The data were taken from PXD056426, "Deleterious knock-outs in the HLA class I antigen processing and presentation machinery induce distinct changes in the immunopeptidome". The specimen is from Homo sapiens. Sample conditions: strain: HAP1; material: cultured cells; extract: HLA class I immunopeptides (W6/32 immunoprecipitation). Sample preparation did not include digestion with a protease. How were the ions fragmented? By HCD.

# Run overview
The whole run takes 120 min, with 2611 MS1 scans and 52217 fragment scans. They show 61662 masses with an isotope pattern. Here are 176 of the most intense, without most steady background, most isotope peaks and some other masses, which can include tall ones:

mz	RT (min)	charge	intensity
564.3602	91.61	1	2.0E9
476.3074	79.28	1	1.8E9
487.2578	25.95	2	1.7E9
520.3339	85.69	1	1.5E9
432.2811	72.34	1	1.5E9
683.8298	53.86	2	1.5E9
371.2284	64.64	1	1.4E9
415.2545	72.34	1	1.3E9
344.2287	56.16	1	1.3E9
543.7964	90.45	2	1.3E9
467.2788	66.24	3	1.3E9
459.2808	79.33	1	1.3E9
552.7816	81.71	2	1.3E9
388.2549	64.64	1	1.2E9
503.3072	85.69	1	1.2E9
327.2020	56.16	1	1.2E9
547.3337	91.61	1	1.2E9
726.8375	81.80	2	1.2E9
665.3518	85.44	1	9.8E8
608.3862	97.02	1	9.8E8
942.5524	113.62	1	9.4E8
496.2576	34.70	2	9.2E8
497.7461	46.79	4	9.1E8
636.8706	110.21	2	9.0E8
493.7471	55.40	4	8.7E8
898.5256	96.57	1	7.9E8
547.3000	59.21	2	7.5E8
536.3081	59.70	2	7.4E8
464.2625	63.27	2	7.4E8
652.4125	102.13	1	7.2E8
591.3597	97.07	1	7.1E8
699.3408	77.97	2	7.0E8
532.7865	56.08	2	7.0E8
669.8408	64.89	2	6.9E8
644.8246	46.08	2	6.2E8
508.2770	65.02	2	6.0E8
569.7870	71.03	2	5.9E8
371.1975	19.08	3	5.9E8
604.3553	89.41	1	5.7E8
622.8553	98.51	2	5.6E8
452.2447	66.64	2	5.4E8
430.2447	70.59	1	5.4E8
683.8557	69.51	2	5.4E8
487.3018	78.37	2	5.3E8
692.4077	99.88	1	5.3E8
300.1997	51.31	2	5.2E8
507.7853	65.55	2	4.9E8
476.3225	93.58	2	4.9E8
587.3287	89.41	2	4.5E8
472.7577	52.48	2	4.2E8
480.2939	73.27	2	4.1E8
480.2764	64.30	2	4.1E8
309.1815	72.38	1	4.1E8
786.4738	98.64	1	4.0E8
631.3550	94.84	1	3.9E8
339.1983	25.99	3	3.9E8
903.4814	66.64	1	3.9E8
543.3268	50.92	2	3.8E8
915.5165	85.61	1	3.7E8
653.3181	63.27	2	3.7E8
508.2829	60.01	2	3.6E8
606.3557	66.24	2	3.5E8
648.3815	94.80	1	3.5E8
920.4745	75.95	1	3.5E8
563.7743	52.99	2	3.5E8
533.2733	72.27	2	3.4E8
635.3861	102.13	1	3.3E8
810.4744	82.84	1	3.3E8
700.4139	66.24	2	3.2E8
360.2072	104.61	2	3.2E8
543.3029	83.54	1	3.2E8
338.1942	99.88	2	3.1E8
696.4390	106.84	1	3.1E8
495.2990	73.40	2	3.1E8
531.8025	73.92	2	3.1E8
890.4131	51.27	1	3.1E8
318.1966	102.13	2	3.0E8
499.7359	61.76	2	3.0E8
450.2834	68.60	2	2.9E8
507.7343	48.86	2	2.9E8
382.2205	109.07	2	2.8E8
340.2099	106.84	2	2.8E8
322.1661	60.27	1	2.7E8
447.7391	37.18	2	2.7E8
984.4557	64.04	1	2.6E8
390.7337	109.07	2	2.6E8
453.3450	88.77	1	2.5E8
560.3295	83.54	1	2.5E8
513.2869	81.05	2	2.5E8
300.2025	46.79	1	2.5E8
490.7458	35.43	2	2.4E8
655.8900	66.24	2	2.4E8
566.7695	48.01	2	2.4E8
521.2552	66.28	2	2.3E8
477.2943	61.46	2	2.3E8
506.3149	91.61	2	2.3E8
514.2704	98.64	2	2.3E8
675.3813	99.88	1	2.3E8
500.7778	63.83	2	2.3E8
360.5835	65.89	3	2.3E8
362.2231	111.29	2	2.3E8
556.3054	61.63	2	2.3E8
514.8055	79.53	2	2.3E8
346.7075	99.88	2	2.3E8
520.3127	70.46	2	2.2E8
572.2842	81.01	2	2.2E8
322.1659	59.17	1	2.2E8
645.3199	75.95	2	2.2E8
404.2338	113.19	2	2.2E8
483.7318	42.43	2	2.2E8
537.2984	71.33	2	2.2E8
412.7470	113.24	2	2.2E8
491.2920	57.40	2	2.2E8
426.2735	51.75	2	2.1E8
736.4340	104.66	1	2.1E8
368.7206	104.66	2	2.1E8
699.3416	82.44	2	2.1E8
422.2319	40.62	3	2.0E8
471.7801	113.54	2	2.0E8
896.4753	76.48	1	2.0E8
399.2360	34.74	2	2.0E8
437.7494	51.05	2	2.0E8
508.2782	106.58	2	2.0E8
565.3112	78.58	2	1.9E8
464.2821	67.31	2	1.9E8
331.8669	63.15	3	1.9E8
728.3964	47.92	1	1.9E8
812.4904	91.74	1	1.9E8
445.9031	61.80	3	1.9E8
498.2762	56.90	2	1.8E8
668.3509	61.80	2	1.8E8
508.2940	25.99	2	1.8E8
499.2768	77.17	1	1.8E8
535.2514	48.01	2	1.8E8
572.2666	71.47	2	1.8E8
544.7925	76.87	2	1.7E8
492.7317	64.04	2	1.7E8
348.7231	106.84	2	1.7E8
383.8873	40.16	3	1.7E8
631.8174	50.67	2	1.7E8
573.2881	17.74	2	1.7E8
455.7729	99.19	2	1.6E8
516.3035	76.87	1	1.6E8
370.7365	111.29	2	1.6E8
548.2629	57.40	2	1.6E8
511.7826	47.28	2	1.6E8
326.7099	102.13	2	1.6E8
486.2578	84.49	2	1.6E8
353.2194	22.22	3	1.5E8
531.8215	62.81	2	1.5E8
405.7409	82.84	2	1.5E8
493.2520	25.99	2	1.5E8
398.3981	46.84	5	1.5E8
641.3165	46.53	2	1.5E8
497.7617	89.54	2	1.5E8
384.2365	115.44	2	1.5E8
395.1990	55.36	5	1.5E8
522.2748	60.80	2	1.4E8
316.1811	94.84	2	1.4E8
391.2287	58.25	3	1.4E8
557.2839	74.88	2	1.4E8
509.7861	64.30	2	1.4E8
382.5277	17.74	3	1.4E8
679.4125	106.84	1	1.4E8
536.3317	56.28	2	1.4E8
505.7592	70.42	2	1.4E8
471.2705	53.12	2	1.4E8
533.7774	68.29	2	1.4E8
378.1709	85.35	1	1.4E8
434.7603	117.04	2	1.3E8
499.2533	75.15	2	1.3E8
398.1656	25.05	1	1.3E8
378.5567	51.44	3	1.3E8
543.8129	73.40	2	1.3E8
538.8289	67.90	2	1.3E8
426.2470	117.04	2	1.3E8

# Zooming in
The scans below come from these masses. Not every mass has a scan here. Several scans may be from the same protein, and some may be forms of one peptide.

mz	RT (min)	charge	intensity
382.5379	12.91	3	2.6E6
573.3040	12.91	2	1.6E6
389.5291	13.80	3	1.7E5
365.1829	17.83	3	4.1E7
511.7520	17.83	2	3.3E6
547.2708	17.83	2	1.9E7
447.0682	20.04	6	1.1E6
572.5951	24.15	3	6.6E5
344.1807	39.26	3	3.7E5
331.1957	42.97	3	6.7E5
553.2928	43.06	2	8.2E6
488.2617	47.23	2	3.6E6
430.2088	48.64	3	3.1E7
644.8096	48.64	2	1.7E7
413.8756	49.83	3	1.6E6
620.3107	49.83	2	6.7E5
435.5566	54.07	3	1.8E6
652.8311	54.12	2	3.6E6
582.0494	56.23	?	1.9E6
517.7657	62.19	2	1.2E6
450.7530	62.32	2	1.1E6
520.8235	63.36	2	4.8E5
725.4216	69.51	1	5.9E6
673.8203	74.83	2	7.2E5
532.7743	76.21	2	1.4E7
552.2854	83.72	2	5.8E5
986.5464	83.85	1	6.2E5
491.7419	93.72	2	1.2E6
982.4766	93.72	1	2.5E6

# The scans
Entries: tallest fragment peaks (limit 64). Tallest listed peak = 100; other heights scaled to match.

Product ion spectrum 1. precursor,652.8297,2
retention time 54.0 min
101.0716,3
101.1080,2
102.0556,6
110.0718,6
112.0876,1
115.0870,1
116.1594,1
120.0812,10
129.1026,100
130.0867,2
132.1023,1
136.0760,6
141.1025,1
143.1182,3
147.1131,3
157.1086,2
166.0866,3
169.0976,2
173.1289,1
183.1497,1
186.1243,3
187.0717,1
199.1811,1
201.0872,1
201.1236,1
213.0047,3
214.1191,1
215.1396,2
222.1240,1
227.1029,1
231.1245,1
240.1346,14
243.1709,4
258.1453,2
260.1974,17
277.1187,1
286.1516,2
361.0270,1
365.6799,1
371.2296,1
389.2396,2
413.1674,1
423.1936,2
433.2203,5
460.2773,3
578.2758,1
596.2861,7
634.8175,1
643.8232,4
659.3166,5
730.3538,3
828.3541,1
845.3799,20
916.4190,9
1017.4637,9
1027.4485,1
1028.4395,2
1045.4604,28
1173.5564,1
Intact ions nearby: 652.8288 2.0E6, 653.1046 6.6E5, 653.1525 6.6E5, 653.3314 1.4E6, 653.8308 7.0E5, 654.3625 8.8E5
Assigned peaks: y1 at 132.1023, y2 at 260.1974, y3 at 389.2396, y4 at 460.2773, b2 at 286.1516, b3 at 433.2203, b5 at 659.3166, b6 at 730.3538, b6^2+ at 365.6799, b7 at 845.3799, b7^2+ at 423.1936, b8 at 916.4190, b9 at 1045.4604, b10 at 1173.5564, y2-NH3 at 243.1709, y3-H2O at 371.2296, b7-NH3 at 828.3541, b9-H2O at 1027.4485, b9-NH3 at 1028.4395, b10-H2O^2+ at 578.2758, a9 at 1017.4637, parent-H2O^2+ at 643.8232, int PEAD at 413.1674, K immonium at 101.1080, E immonium at 102.0556, R-NH3 immonium at 112.0876, F immonium at 120.0812
Top hit: REFPEADAEKL (almost certain, 99%)

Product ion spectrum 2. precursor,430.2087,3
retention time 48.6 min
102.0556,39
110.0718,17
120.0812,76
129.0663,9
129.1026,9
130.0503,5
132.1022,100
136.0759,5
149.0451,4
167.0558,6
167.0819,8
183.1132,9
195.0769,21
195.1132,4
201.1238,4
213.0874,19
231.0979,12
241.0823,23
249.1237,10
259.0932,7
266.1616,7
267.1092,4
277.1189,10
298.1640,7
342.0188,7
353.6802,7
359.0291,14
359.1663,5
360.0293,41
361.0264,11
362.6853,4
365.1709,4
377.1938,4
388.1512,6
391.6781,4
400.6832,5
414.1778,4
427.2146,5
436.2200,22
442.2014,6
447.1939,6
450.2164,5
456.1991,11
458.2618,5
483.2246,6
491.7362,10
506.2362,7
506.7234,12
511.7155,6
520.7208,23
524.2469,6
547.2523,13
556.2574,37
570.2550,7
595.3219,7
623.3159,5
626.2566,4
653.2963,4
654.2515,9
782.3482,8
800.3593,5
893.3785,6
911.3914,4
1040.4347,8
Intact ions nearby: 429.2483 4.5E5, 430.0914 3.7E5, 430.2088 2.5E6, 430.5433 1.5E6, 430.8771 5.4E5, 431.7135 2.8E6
Assigned peaks: y1 at 132.1022, b2 at 259.0932, b6 at 800.3593, b6^2+ at 400.6832, b2-H2O at 241.0823, b3-H2O at 388.1512, b5-H2O at 654.2515, b6-H2O at 782.3482, b6-H2O^2+ at 391.6781, b7-H2O at 911.3914, b7-H2O^2+ at 456.1991, b8-H2O at 1040.4347, b8-H2O^2+ at 520.7208, b9-H2O^2+ at 570.2550, a1 at 102.0556, a2 at 231.0979, int EF-CO at 249.1237, int HK at 266.1616, int EH at 267.1092, int EF at 277.1189, int FEH at 414.1778, int EHKE at 524.2469, H immonium at 110.0718, F immonium at 120.0812
Top hit: EEFEHKEEVL (highly likely, 90%)

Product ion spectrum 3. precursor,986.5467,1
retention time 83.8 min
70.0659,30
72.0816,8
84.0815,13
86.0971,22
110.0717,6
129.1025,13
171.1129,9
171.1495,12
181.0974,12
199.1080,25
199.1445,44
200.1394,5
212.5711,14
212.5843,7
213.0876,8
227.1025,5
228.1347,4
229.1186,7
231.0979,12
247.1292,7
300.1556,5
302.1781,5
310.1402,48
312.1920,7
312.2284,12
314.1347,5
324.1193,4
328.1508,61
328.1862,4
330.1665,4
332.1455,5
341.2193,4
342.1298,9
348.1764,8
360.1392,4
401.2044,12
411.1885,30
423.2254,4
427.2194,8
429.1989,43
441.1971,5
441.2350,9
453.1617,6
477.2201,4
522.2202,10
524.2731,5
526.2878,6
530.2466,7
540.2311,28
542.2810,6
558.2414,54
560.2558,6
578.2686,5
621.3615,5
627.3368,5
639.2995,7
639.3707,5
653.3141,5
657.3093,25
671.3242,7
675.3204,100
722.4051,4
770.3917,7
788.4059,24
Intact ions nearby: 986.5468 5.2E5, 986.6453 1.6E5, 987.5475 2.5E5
Assigned peaks: y2 at 247.1292, y3 at 348.1764, y4 at 477.2201, y5 at 578.2686, y6 at 675.3204, y7 at 788.4059, b2 at 199.1445, b3 at 312.2284, b6 at 639.3707, y2-H2O at 229.1186, y3-H2O at 330.1665, y5-H2O at 560.2558, y6-H2O at 657.3093, y7-H2O at 770.3917, b6-H2O at 621.3615, b7-H2O at 722.4051, a2 at 171.1495, int PTE-H2O at 310.1402, int LPT at 312.1920, int TET-H2O at 314.1347, int PTE at 328.1508, int TET at 332.1455, int ETE-H2O at 342.1298, int ETE at 360.1392, int PTET at 429.1989, int LPTE at 441.2350, int PTETE at 558.2414, P immonium at 70.0659, V immonium at 72.0816, L/I immonium at 86.0971
Top hit: VVLPTETEV (almost certain, 99%)

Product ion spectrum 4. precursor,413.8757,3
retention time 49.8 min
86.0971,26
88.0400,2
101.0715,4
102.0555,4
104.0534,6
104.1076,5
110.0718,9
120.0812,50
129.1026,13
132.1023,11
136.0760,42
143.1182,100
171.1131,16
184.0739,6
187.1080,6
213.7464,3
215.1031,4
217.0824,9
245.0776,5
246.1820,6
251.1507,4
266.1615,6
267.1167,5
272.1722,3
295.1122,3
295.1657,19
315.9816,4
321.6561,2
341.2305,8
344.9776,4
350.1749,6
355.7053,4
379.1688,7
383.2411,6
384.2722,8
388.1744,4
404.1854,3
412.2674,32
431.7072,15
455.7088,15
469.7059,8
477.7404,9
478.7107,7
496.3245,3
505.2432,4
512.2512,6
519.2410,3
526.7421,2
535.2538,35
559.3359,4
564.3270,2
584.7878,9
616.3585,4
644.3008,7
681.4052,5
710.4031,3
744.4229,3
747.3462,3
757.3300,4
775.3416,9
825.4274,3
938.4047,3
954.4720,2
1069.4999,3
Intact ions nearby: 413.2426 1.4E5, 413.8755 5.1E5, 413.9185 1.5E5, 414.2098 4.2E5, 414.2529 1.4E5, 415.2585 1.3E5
Assigned peaks: y1 at 132.1023, y2 at 295.1657, y5 at 710.4031, y5^2+ at 355.7053, y6 at 825.4274, y7 at 954.4720, y7^2+ at 477.7404, y8 at 1069.4999, y8^2+ at 535.2538, y9^2+ at 584.7878, b2 at 171.1131, y8-NH3^2+ at 526.7421, a2 at 143.1182, int VD-CO at 187.1080, int VD at 215.1031, int DE-CO at 217.0824, int DE at 245.0776, int MY-CO at 267.1167, int MY at 295.1122, L/I immonium at 86.0971, D immonium at 88.0400, E immonium at 102.0555, M immonium at 104.0534, Y immonium at 136.0760
Top hit: AVDEDRKMYL (almost certain, 99%)
Likely also present: RLAAFGQLHKV/3 at m/z 413.92, with y2 at 246.1820, b3 at 341.2305, y3 at 383.2411, b4 at 412.2674, y4 at 496.3245, b5 at 559.3359, b6 at 616.3585, y6 at 681.4052

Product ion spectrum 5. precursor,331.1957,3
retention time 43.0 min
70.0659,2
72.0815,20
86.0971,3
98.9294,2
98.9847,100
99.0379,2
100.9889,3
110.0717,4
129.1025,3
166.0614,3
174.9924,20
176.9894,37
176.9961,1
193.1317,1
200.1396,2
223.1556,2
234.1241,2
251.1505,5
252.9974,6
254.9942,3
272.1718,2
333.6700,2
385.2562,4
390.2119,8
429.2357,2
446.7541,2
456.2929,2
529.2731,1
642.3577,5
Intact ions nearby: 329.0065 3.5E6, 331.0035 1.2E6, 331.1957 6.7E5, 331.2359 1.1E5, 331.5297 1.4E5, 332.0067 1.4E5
Assigned peaks: y3 at 385.2562, y3^2+ at 193.1317, y4 at 456.2929, y6 at 642.3577, y7^2+ at 390.2119, y8^2+ at 446.7541, P immonium at 70.0659, V immonium at 72.0815, L/I immonium at 86.0971, H immonium at 110.0717
Top hit: VLHGEAPRI (almost certain, 99%)

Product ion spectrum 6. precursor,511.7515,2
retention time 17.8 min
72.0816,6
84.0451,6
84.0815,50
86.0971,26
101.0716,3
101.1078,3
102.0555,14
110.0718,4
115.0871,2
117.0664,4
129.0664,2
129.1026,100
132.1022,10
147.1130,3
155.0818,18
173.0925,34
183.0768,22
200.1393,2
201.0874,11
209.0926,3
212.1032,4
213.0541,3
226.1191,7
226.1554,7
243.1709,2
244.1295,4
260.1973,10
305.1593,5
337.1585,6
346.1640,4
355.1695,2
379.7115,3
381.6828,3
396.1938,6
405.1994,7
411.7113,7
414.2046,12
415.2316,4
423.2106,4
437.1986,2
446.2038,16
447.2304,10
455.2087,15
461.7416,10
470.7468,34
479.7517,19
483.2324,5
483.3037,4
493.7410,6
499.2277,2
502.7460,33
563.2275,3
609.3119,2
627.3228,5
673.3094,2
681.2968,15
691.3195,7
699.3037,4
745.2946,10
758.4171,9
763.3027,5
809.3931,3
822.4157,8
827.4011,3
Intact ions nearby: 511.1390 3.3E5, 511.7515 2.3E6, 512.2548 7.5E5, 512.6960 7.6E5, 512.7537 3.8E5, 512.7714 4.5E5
Assigned peaks: y1 at 132.1022, y2 at 260.1973, y7 at 822.4157, y7^2+ at 411.7113, y8^2+ at 447.2304, b2 at 201.0874, b7 at 763.3027, b8^2+ at 446.2038, y2-NH3 at 243.1709, y7-CH4SO at 758.4171, y7-CH4SO^2+ at 379.7115, y8-CH4SO^2+ at 415.2316, b2-H2O at 183.0768, b5-H2O at 483.2324, b7-CH4SO at 699.3037, b7-H2O at 745.2946, b8-CH4SO at 827.4011, b8-H2O^2+ at 437.1986, a1 at 102.0555, a2 at 173.0925, parent-CH4SO^2+ at 479.7517, parent-H2O^2+ at 502.7460, E-H2O immonium at 84.0451, K-NH3 immonium at 84.0815, L/I immonium at 86.0971, K immonium at 101.1078
Top hit: EAGSRM(+15.99)DKL (almost certain, 99%)

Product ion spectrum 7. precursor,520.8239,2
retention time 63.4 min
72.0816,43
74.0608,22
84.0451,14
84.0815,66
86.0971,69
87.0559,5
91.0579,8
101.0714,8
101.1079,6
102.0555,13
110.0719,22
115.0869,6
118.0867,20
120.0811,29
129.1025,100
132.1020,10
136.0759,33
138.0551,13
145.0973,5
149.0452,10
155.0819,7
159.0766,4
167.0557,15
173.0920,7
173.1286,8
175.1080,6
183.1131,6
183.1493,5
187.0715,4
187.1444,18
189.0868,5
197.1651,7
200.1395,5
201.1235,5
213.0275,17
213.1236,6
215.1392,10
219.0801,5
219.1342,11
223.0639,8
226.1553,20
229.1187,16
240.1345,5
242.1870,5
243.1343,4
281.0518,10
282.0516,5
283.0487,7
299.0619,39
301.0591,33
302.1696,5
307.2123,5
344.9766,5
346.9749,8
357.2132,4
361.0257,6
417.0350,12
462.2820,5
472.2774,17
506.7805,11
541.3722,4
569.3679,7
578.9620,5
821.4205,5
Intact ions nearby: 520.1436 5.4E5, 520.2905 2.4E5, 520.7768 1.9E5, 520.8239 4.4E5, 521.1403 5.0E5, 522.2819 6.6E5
Assigned peaks: y1 at 118.0867, y4 at 472.2774, b2 at 242.1870, b3 at 357.2132, b5 at 569.3679, b8^2+ at 462.2820, y2-H2O at 229.1187, a1 at 101.1079, a5 at 541.3722, V immonium at 72.0816, E-H2O immonium at 84.0451, K-NH3 immonium at 84.0815, L/I immonium at 86.0971, E immonium at 102.0555
Top hit: KIDLVPKEV (highly likely, 95%)

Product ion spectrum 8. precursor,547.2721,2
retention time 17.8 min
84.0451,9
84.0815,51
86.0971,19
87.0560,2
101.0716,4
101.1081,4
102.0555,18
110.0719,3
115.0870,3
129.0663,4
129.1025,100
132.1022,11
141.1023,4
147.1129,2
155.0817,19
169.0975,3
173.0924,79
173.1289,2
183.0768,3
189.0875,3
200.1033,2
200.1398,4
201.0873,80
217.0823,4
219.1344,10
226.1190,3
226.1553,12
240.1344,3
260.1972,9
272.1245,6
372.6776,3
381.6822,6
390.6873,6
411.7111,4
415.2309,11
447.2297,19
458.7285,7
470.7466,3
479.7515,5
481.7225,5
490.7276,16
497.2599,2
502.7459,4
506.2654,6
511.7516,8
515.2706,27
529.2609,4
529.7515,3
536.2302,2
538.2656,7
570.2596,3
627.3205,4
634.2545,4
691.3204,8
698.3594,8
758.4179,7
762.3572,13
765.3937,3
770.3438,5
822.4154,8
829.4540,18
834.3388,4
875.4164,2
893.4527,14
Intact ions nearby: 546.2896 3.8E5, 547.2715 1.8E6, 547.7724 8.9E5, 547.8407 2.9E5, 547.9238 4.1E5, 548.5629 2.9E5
Against scan 6, this peptide measures about 71.04 Da heavier. Shared peaks include that scan's y1, y2, y7, y7^2+ and y8^2+. Moved by the same mass, divided by the ion's charge: scan 6's b2 to 272.1245 (b3 here), b7 to 834.3388 (b8 here), b8^2+ to 481.7225 (b9^2+ here).
Assigned peaks: y1 at 132.1022, y2 at 260.1972, y6 at 765.3937, y7 at 822.4154, y7^2+ at 411.7111, y8 at 893.4527, y8^2+ at 447.2297, y9^2+ at 511.7516, b2 at 201.0873, b3 at 272.1245, b8 at 834.3388, b9^2+ at 481.7225, y7-CH4SO at 758.4179, y8-CH4SO at 829.4540, y8-CH4SO^2+ at 415.2309, y9-CH4SO^2+ at 479.7515, y9-H2O^2+ at 502.7459, b2-H2O at 183.0768, b8-CH4SO at 770.3438, a2 at 173.0924, parent-CH4SO^2+ at 515.2706, parent-H2O^2+ at 538.2656, E-H2O immonium at 84.0451, K-NH3 immonium at 84.0815, L/I immonium at 86.0971, K immonium at 101.1081, E immonium at 102.0555
Top hit: AEAGSRM(+15.99)DKL (almost certain, 99%)

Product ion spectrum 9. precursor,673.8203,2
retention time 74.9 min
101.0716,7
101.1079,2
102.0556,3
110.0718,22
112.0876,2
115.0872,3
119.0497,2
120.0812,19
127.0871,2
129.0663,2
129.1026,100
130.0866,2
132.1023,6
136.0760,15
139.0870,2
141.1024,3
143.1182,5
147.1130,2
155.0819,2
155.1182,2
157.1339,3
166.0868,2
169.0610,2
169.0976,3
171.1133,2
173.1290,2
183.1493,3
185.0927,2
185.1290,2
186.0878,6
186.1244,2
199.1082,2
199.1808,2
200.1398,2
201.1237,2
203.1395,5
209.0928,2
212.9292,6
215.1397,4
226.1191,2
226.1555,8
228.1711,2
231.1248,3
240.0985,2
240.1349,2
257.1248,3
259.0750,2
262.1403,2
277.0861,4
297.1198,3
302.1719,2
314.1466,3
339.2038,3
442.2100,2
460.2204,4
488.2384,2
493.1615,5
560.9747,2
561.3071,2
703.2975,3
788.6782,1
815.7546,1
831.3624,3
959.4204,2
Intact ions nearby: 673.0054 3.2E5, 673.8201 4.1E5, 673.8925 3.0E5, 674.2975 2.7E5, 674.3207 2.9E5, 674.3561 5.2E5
Assigned peaks: y1 at 132.1023, y2 at 203.1395, b2 at 277.0861, b4 at 493.1615, b6 at 703.2975, b7 at 831.3624, b8 at 959.4204, y2-H2O at 185.1290, b2-H2O at 259.0750, Q immonium at 101.0716, E immonium at 102.0556
Top hit: M(+15.99)ETDPLQQGQAL (highly likely, 90%)

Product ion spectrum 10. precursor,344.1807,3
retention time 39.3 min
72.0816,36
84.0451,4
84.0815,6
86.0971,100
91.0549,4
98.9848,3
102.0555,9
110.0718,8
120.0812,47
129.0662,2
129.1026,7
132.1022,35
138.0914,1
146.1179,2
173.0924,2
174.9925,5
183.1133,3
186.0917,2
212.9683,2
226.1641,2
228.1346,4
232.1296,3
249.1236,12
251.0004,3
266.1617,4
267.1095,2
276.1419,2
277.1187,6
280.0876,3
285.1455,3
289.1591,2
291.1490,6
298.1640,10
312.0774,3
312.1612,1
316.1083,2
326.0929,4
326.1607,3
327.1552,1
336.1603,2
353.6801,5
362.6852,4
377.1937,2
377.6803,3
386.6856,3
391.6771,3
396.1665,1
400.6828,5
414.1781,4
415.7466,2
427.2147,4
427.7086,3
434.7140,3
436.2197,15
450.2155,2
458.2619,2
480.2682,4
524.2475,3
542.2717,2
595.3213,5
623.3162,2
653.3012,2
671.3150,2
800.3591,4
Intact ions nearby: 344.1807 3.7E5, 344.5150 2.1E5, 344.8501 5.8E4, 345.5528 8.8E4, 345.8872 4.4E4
Assigned peaks: y1 at 132.1022, b2 at 277.1187, b3 at 414.1781, b4 at 542.2717, b5 at 671.3150, b5^2+ at 336.1603, b6 at 800.3591, b6^2+ at 400.6828, b7^2+ at 450.2155, b3-H2O at 396.1665, b5-H2O at 653.3012, b5-H2O^2+ at 327.1552, b6-H2O^2+ at 391.6771, a2 at 249.1236, int HK at 266.1617, int EH at 267.1095, int EHKE at 524.2475, V immonium at 72.0816, E-H2O immonium at 84.0451, K-NH3 immonium at 84.0815, L/I immonium at 86.0971, E immonium at 102.0555, H immonium at 110.0718, F immonium at 120.0812
Top hit: FEHKEEVL (almost certain, 98%)

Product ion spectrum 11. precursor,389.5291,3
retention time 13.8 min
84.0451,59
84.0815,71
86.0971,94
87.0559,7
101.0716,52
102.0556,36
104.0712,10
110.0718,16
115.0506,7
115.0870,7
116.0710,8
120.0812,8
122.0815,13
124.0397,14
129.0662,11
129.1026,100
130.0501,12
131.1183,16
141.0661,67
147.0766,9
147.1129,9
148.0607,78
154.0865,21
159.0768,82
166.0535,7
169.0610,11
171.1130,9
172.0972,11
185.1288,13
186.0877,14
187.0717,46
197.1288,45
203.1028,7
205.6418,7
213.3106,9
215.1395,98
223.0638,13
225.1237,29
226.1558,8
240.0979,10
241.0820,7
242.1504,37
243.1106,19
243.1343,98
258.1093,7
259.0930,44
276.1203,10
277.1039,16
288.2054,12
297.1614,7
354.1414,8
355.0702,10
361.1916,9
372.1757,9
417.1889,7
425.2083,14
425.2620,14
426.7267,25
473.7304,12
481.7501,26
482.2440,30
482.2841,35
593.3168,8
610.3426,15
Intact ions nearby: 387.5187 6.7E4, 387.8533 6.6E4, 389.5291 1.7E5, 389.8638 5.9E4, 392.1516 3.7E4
Assigned peaks: y2 at 288.2054, y3 at 425.2620, y4 at 482.2841, y5 at 610.3426, y8^2+ at 426.7267, b2 at 187.0717, y5-NH3 at 593.3168, y5-NH3^2+ at 297.1614, y6-NH3^2+ at 361.1916, y9-NH3^2+ at 482.2440, b2-H2O at 169.0610, b4-H2O at 354.1414, a2 at 159.0768, int QGG at 243.1106, E-H2O immonium at 84.0451, L/I immonium at 86.0971, Q immonium at 101.0716, E immonium at 102.0556, H immonium at 110.0718
Top hit: GEQGGQQGHRL (almost certain, 99%)

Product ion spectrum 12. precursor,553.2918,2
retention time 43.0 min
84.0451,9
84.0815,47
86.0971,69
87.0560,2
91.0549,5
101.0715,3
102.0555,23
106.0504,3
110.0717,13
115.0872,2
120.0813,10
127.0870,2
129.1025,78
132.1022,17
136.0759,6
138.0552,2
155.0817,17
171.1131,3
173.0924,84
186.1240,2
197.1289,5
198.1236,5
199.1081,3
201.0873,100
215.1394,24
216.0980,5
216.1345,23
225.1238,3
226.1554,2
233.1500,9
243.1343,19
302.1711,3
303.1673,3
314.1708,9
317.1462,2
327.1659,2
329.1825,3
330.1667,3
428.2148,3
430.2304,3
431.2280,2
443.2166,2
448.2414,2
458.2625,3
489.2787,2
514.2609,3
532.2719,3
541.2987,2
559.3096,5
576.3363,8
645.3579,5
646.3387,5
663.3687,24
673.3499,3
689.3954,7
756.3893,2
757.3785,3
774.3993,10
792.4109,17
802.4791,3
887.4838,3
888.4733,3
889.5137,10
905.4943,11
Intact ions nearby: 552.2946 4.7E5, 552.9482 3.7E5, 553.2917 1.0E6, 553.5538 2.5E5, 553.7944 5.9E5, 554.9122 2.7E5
Assigned peaks: y1 at 132.1022, y2 at 233.1500, y4 at 448.2414, y5 at 576.3363, y6 at 663.3687, y7 at 792.4109, y8 at 905.4943, b2 at 201.0873, b3 at 314.1708, b4 at 443.2166, y2-H2O at 215.1394, y3-H2O at 329.1825, y3-NH3 at 330.1667, y4-H2O at 430.2304, y5-NH3 at 559.3096, y6-H2O at 645.3579, y6-NH3 at 646.3387, y7-H2O at 774.3993, y8-H2O at 887.4838, y8-NH3 at 888.4733, b8-H2O^2+ at 428.2148, a2 at 173.0924, int SK-H2O at 198.1236, int TN at 216.0980, int SK at 216.1345, int EL-H2O at 225.1238, int EL at 243.1343, int TNT at 317.1462, int SKTN at 431.2280, int LESK at 458.2625, E-H2O immonium at 84.0451, K-NH3 immonium at 84.0815, L/I immonium at 86.0971, N immonium at 87.0560, E immonium at 102.0555
Top hit: AELESKTNTL (almost certain, 99%)

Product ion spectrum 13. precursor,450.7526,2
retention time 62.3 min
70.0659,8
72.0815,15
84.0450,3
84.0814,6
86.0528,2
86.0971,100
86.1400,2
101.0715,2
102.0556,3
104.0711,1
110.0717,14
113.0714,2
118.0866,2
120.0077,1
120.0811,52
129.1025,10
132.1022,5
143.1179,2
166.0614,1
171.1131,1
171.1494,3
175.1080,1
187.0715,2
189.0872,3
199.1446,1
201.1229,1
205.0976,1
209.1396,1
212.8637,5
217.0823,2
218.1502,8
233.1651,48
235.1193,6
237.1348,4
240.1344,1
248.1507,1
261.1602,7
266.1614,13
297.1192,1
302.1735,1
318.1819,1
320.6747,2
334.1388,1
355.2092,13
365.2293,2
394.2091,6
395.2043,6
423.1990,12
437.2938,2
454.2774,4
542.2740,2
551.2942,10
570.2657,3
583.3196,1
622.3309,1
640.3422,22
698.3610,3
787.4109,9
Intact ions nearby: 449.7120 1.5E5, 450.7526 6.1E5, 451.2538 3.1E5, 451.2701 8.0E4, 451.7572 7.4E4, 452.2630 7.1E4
Assigned peaks: y2 at 218.1502, y3 at 355.2092, y4 at 454.2774, y5 at 583.3196, y6 at 640.3422, y6^2+ at 320.6747, y7 at 787.4109, y7^2+ at 394.2091, b2 at 261.1602, b3 at 318.1819, y2-NH3 at 201.1229, y6-H2O at 622.3309, a2 at 233.1651, int GE at 187.0715, int FG at 205.0976, int VH-CO at 209.1396, int VH at 237.1348, int HK at 266.1614, int FGE at 334.1388, int VHK at 365.2293, int GEVH at 423.1990, V immonium at 72.0815, E-H2O immonium at 84.0450, K-NH3 immonium at 84.0814, L/I immonium at 86.0971, E immonium at 102.0556, H immonium at 110.0717, F immonium at 120.0811
Top hit: LFGEVHKA (highly likely, 95%)

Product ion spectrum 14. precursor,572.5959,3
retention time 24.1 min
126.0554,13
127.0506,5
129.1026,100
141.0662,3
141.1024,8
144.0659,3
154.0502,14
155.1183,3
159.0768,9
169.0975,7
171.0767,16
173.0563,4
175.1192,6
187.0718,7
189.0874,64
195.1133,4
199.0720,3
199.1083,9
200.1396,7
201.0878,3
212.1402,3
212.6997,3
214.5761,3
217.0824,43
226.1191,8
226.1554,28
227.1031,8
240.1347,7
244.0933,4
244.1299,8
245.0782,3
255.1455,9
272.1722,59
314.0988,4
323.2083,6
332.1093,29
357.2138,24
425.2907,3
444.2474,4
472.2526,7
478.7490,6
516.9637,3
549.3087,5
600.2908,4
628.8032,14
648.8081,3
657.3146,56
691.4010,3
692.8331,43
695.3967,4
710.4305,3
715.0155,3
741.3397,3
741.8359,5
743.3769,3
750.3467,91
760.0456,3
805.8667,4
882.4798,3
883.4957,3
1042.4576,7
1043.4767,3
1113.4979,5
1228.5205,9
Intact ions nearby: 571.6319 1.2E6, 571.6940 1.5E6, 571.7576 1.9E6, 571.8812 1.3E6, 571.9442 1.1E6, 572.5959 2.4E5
Assigned peaks: y1 at 175.1192, y2 at 272.1722, y4 at 472.2526, y7 at 743.3769, y9^2+ at 478.7490, y11^2+ at 600.2908, y12^2+ at 628.8032, y13^2+ at 657.3146, y14^2+ at 692.8331, y15^2+ at 750.3467, b2 at 217.0824, b3 at 332.1093, y2-NH3 at 255.1455, y15-H2O^2+ at 741.3397, y15-NH3^2+ at 741.8359, y16-H2O^2+ at 805.8667, b2-H2O at 199.0720, b3-H2O at 314.0988, a2 at 189.0874, int DA-CO at 159.0768, int DA at 187.0718, int EP-CO at 199.1083, int AE at 201.0878, int EP at 227.1031, int NE at 244.0933, int ED at 245.0782
Top hit: SEDAGGNEGRAAEAEPR (almost certain, 99%)

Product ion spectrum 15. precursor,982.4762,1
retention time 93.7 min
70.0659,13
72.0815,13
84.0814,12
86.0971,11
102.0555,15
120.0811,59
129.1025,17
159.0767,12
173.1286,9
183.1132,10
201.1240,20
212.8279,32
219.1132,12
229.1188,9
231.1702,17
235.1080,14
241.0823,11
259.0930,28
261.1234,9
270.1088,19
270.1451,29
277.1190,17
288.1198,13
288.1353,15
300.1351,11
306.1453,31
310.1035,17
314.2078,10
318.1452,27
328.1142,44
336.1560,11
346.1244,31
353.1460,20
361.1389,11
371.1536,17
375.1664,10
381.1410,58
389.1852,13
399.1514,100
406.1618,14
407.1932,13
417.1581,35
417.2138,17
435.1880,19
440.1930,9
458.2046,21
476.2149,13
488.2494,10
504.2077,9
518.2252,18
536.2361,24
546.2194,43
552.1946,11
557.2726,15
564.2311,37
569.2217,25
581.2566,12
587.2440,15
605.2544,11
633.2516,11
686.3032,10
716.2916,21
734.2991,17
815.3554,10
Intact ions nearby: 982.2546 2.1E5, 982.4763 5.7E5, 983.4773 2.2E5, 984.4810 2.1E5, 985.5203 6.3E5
Assigned peaks: y2 at 231.1702, b2 at 259.0930, b3 at 346.1244, b4 at 417.1581, b5 at 564.2311, y3-H2O at 314.2078, b4-H2O at 399.1514, b5-H2O at 546.2194, b6-H2O at 633.2516, b7-H2O at 734.2991, a1 at 102.0555, a5 at 536.2361, int ESA-H2O at 270.1088, int ESA at 288.1198, int SAF-H2O at 288.1353, int SAF at 306.1453, int FST-H2O at 318.1452, int FST at 336.1560, int AFST at 407.1932, int ESAF at 435.1880, V immonium at 72.0815, L/I immonium at 86.0971, F immonium at 120.0811
Top hit: EESAFSTVL (almost certain, 99%)

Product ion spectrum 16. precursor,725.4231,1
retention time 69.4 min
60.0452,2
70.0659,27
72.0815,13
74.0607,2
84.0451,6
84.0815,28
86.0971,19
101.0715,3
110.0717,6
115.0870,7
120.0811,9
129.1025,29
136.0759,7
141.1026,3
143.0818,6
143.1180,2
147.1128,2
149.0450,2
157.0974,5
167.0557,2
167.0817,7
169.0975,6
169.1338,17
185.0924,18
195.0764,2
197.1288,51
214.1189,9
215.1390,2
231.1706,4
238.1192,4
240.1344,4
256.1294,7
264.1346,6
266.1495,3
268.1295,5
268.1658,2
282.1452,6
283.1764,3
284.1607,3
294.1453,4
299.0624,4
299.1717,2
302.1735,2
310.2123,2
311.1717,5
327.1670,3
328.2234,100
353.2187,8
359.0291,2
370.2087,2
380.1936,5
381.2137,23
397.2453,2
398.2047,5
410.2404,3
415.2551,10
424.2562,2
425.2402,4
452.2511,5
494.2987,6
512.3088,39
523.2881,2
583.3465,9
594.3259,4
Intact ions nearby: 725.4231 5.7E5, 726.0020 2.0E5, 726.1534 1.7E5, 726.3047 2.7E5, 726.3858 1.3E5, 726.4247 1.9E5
Assigned peaks: y2 at 231.1706, y3 at 328.2234, y4 at 415.2551, y5 at 512.3088, y6 at 583.3465, b2 at 143.0818, b3 at 214.1189, b4 at 311.1717, b5 at 398.2047, b7 at 594.3259, y3-H2O at 310.2123, y4-H2O at 397.2453, y5-H2O at 494.2987, b5-H2O at 380.1936, a2 at 115.0870, a4 at 283.1764, a5 at 370.2087, int AP-CO at 141.1026, int PS-CO at 157.0974, int PS-H2O at 167.0817, int AP at 169.0975, int PV-CO at 169.1338, int PS at 185.0924, int PV at 197.1288, int APS-H2O at 238.1192, int AAP at 240.1344, int APS at 256.1294, int PSP-H2O at 264.1346, int SPV-H2O at 266.1495, int PSP at 282.1452, int SPV at 284.1607, int AAPS at 327.1670, int PSPV at 381.2137, S immonium at 60.0452, P immonium at 70.0659, V immonium at 72.0815, L/I immonium at 86.0971
Top hit: AAAPSPVL (almost certain, 99%)

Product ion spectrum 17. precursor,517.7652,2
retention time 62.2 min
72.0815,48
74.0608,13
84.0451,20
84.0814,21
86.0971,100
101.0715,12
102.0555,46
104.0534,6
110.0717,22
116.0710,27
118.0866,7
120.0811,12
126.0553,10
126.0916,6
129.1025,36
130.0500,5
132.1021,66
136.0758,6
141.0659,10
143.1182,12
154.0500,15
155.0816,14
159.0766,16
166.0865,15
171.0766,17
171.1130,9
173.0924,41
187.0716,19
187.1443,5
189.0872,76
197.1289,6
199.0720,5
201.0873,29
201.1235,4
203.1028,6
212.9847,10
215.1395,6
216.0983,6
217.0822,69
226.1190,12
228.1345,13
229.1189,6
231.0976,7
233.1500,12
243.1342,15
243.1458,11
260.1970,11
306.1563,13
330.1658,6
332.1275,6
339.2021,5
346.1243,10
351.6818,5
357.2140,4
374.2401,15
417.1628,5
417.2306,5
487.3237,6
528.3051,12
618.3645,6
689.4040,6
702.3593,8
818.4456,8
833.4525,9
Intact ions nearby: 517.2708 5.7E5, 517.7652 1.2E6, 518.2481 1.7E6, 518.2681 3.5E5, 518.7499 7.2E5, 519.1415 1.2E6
Assigned peaks: y1 at 132.1021, y2 at 260.1970, y3 at 374.2401, y4 at 487.3237, y5 at 618.3645, y6 at 689.4040, y7 at 818.4456, b2 at 217.0822, b3 at 346.1243, b4 at 417.1628, y3-NH3 at 357.2140, b2-H2O at 199.0720, a2 at 189.0872, int EAM at 332.1275, E-H2O immonium at 84.0451, K-NH3 immonium at 84.0814, L/I immonium at 86.0971, E immonium at 102.0555, M immonium at 104.0534
Top hit: SEEAMINKL (almost certain, 99%)

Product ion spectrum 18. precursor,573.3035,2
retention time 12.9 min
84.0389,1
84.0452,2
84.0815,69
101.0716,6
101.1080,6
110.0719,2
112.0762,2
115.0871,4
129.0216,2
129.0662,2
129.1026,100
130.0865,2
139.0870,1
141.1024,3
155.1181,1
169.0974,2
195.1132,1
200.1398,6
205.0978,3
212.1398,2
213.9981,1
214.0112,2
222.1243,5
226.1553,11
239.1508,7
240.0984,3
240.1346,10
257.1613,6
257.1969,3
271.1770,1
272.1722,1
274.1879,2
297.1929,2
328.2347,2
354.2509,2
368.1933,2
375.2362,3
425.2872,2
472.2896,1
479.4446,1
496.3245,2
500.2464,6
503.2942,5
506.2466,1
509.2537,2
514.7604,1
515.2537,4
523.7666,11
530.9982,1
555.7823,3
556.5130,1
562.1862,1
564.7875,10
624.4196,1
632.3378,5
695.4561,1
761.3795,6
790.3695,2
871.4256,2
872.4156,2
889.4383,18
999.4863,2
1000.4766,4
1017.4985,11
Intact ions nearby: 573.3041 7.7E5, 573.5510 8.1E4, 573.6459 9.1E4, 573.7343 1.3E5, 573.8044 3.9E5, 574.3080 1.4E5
Assigned peaks: y2 at 274.1879, y3 at 375.2362, y4 at 503.2942, y5 at 632.3378, y6 at 761.3795, y7 at 889.4383, y8 at 1017.4985, y8^2+ at 509.2537, b2 at 257.1613, b7 at 872.4156, b8^2+ at 514.7604, y7-H2O at 871.4256, y8-H2O at 999.4863, y8-NH3 at 1000.4766, y8-H2O^2+ at 500.2464, b2-H2O at 239.1508, b2-NH3 at 240.1346, b3-NH3 at 368.1933, b8-NH3^2+ at 506.2466, a1 at 101.1080, parent-NH3^2+ at 564.7875, E-H2O immonium at 84.0452, K-NH3 immonium at 84.0815, Q immonium at 101.0716
Top hit: KQQEEQTRV (almost certain, 99%)

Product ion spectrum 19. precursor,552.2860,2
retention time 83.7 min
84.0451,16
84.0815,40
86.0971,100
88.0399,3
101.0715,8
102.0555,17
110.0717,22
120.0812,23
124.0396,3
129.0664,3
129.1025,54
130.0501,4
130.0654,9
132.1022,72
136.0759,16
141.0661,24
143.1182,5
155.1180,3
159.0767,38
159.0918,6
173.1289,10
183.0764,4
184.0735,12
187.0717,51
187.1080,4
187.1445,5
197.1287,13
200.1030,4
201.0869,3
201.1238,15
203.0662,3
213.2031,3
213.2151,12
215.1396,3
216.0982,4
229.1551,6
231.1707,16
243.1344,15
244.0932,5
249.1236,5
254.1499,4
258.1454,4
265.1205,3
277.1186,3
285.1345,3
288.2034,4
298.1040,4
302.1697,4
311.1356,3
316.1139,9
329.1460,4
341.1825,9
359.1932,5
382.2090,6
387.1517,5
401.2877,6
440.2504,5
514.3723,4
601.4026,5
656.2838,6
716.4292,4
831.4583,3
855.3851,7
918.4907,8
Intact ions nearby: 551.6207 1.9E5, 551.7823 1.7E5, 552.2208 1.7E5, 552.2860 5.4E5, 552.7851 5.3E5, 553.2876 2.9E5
Assigned peaks: y1 at 132.1022, y2 at 231.1707, b2 at 187.0717, b3 at 316.1139, b4 at 387.1517, b3-H2O at 298.1040, b9-H2O at 855.3851, a2 at 159.0767, int SGL at 258.1454, int EAQ-H2O at 311.1356, int EAQ at 329.1460, int SGLT at 359.1932, E-H2O immonium at 84.0451, L/I immonium at 86.0971, Q immonium at 101.0715, E immonium at 102.0555
Top hit: GEEAQSGLTVL (almost certain, 99%)

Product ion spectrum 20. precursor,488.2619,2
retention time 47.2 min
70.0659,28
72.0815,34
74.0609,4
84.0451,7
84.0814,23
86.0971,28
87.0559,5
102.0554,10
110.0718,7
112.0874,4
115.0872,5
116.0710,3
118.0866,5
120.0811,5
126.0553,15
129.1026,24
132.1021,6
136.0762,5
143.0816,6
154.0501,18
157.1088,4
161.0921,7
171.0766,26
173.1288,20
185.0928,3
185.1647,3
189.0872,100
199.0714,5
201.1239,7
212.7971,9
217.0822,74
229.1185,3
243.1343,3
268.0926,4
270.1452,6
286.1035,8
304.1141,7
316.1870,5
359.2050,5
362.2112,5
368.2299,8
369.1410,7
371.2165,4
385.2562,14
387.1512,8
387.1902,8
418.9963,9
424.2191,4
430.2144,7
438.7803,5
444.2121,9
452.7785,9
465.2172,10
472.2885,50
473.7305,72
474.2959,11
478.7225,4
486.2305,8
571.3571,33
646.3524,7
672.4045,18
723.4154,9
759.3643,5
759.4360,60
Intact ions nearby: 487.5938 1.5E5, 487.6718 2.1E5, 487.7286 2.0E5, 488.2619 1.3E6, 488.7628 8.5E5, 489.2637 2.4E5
Assigned peaks: none made
Top hit: no peptide assigned

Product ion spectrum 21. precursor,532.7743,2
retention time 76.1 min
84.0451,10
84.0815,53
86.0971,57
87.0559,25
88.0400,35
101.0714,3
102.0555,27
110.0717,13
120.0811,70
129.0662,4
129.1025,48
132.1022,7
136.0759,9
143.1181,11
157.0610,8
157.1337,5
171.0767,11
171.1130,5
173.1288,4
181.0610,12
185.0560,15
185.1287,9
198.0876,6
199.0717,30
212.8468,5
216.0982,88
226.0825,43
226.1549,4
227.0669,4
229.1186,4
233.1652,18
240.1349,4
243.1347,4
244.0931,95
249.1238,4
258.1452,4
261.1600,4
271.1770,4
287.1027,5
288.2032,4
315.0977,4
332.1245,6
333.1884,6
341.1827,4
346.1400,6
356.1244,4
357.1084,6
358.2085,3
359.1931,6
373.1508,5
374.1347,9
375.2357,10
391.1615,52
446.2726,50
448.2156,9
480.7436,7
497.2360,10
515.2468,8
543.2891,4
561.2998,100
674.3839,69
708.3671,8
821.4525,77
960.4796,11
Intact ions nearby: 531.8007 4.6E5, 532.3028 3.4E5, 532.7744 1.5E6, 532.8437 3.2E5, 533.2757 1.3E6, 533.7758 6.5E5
Assigned peaks: y1 at 132.1022, y2 at 288.2032, y3 at 375.2357, y4 at 446.2726, y5 at 561.2998, y6 at 674.3839, y7 at 821.4525, b2 at 244.0931, b3 at 391.1615, y2-NH3 at 271.1770, y3-NH3 at 358.2085, y5-H2O at 543.2891, b2-H2O at 226.0825, b2-NH3 at 227.0669, b3-H2O at 373.1508, b3-NH3 at 374.1347, a1 at 87.0559, a2 at 216.0982, int ID at 229.1186, int FI-CO at 233.1652, int FI at 261.1600, E-H2O immonium at 84.0451, L/I immonium at 86.0971, D immonium at 88.0400, E immonium at 102.0555, F immonium at 120.0811
Top hit: NEFIDASRL (almost certain, 99%)

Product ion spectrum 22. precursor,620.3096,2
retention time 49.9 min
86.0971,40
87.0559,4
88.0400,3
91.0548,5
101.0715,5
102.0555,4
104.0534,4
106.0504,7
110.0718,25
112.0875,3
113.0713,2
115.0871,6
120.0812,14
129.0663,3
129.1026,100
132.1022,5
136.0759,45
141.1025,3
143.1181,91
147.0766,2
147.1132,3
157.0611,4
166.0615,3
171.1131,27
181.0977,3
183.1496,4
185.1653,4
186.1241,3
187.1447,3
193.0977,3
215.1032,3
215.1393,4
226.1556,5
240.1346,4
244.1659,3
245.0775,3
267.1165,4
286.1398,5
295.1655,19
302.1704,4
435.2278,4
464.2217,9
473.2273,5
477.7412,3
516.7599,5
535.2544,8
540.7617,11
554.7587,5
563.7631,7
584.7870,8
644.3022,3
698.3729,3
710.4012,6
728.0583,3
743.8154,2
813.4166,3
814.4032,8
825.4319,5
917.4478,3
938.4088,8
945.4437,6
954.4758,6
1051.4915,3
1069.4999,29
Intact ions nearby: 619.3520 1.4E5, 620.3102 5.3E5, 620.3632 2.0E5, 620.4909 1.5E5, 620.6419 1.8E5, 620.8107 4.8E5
The same neutral mass as scan 4, at another charge and at about the same time. The peaks in common include that scan's y2, y5, y6, y7, y7^2+, y8, y8^2+ and y9^2+.
Assigned peaks: y1 at 132.1022, y2 at 295.1655, y5 at 710.4012, y6 at 825.4319, y7 at 954.4758, y7^2+ at 477.7412, y8 at 1069.4999, y8^2+ at 535.2544, y9^2+ at 584.7870, b2 at 171.1131, b3 at 286.1398, b7 at 814.4032, b8 at 945.4437, b8^2+ at 473.2273, b9^2+ at 554.7587, y8-H2O at 1051.4915, b8-H2O^2+ at 464.2217, a2 at 143.1181, a8 at 917.4478, int VD at 215.1032, int DE at 245.0775, L/I immonium at 86.0971, D immonium at 88.0400, E immonium at 102.0555, M immonium at 104.0534, R-NH3 immonium at 112.0875, Y immonium at 136.0759
Top hit: AVDEDRKMYL (almost certain, 99%)

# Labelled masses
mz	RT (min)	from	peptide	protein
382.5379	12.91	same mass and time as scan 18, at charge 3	KQQEEQTRV	CEP55
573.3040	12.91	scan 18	KQQEEQTRV	CEP55
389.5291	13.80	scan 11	GEQGGQQGHRL	SLC38A10
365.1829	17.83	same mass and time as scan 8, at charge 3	AEAGSRM(+15.99)DKL	CTNNA1 (or a close relative)
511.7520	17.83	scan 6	EAGSRM(+15.99)DKL	CTNNA1 (or a close relative)
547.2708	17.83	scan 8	AEAGSRM(+15.99)DKL	CTNNA1 (or a close relative)
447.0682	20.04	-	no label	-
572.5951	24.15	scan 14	SEDAGGNEGRAAEAEPR	EIF3B
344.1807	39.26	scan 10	FEHKEEVL	GNL3L
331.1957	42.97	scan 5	VLHGEAPRI	EIF3B
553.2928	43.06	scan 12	AELESKTNTL	CEP55
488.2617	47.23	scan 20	no label	-
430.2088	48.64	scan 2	EEFEHKEEVL	GNL3L
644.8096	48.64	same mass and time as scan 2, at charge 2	EEFEHKEEVL	GNL3L
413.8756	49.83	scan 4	AVDEDRKMYL	CUL2
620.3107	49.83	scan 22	AVDEDRKMYL	CUL2
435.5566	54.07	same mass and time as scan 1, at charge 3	REFPEADAEKL	KMT2D
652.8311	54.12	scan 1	REFPEADAEKL	KMT2D
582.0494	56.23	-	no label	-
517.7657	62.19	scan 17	SEEAMINKL	CUL2
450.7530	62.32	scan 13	LFGEVHKA	MCM10
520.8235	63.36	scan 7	KIDLVPKEV	GNL3L
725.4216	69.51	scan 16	AAAPSPVL	SSBP2 (or a close relative)
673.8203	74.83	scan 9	M(+15.99)ETDPLQQGQAL	GNL3L
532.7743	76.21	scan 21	NEFIDASRL	CTNNA1 (or a close relative)
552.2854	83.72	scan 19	GEEAQSGLTVL	DMXL1
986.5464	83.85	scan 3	VVLPTETEV	MAP4
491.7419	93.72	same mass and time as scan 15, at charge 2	EESAFSTVL	DMXL1
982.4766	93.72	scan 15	EESAFSTVL	DMXL1

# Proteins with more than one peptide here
- Scans 2, 7, 9 and 10: 4 peptides of Guanine nucleotide-binding protein-like 3-like protein (GNL3L, Q9NVN8). These scans cover residues 97-106, 174-182 and 530-541 of its 582 residues.
- Scans 4, 17 and 22: 2 peptides of Cullin-2 (CUL2, Q13617). These scans cover residues 453-461 and 671-680 of its 745 residues.
- Scans 5 and 14: 2 peptides of Eukaryotic translation initiation factor 3 subunit B (EIF3B, P55884). These scans cover residues 125-141 and 579-587 of its 814 residues.
- Scans 6, 8 and 21: 3 peptides of Catenin alpha-1 (CTNNA1, P35221). These scans cover residues 609-617 and 750-759 of its 906 residues. Each could also come from a close relative.
- Scans 12 and 18: 2 peptides of Centrosomal protein of 55 kDa (CEP55, Q53EZ4). These scans cover residues 140-149 and 341-349 of its 464 residues.
- Scans 15 and 19: 2 peptides of DmX-like protein 1 (DMXL1, Q9Y485). These scans cover residues 617-625 and 2308-2318 of its 3027 residues.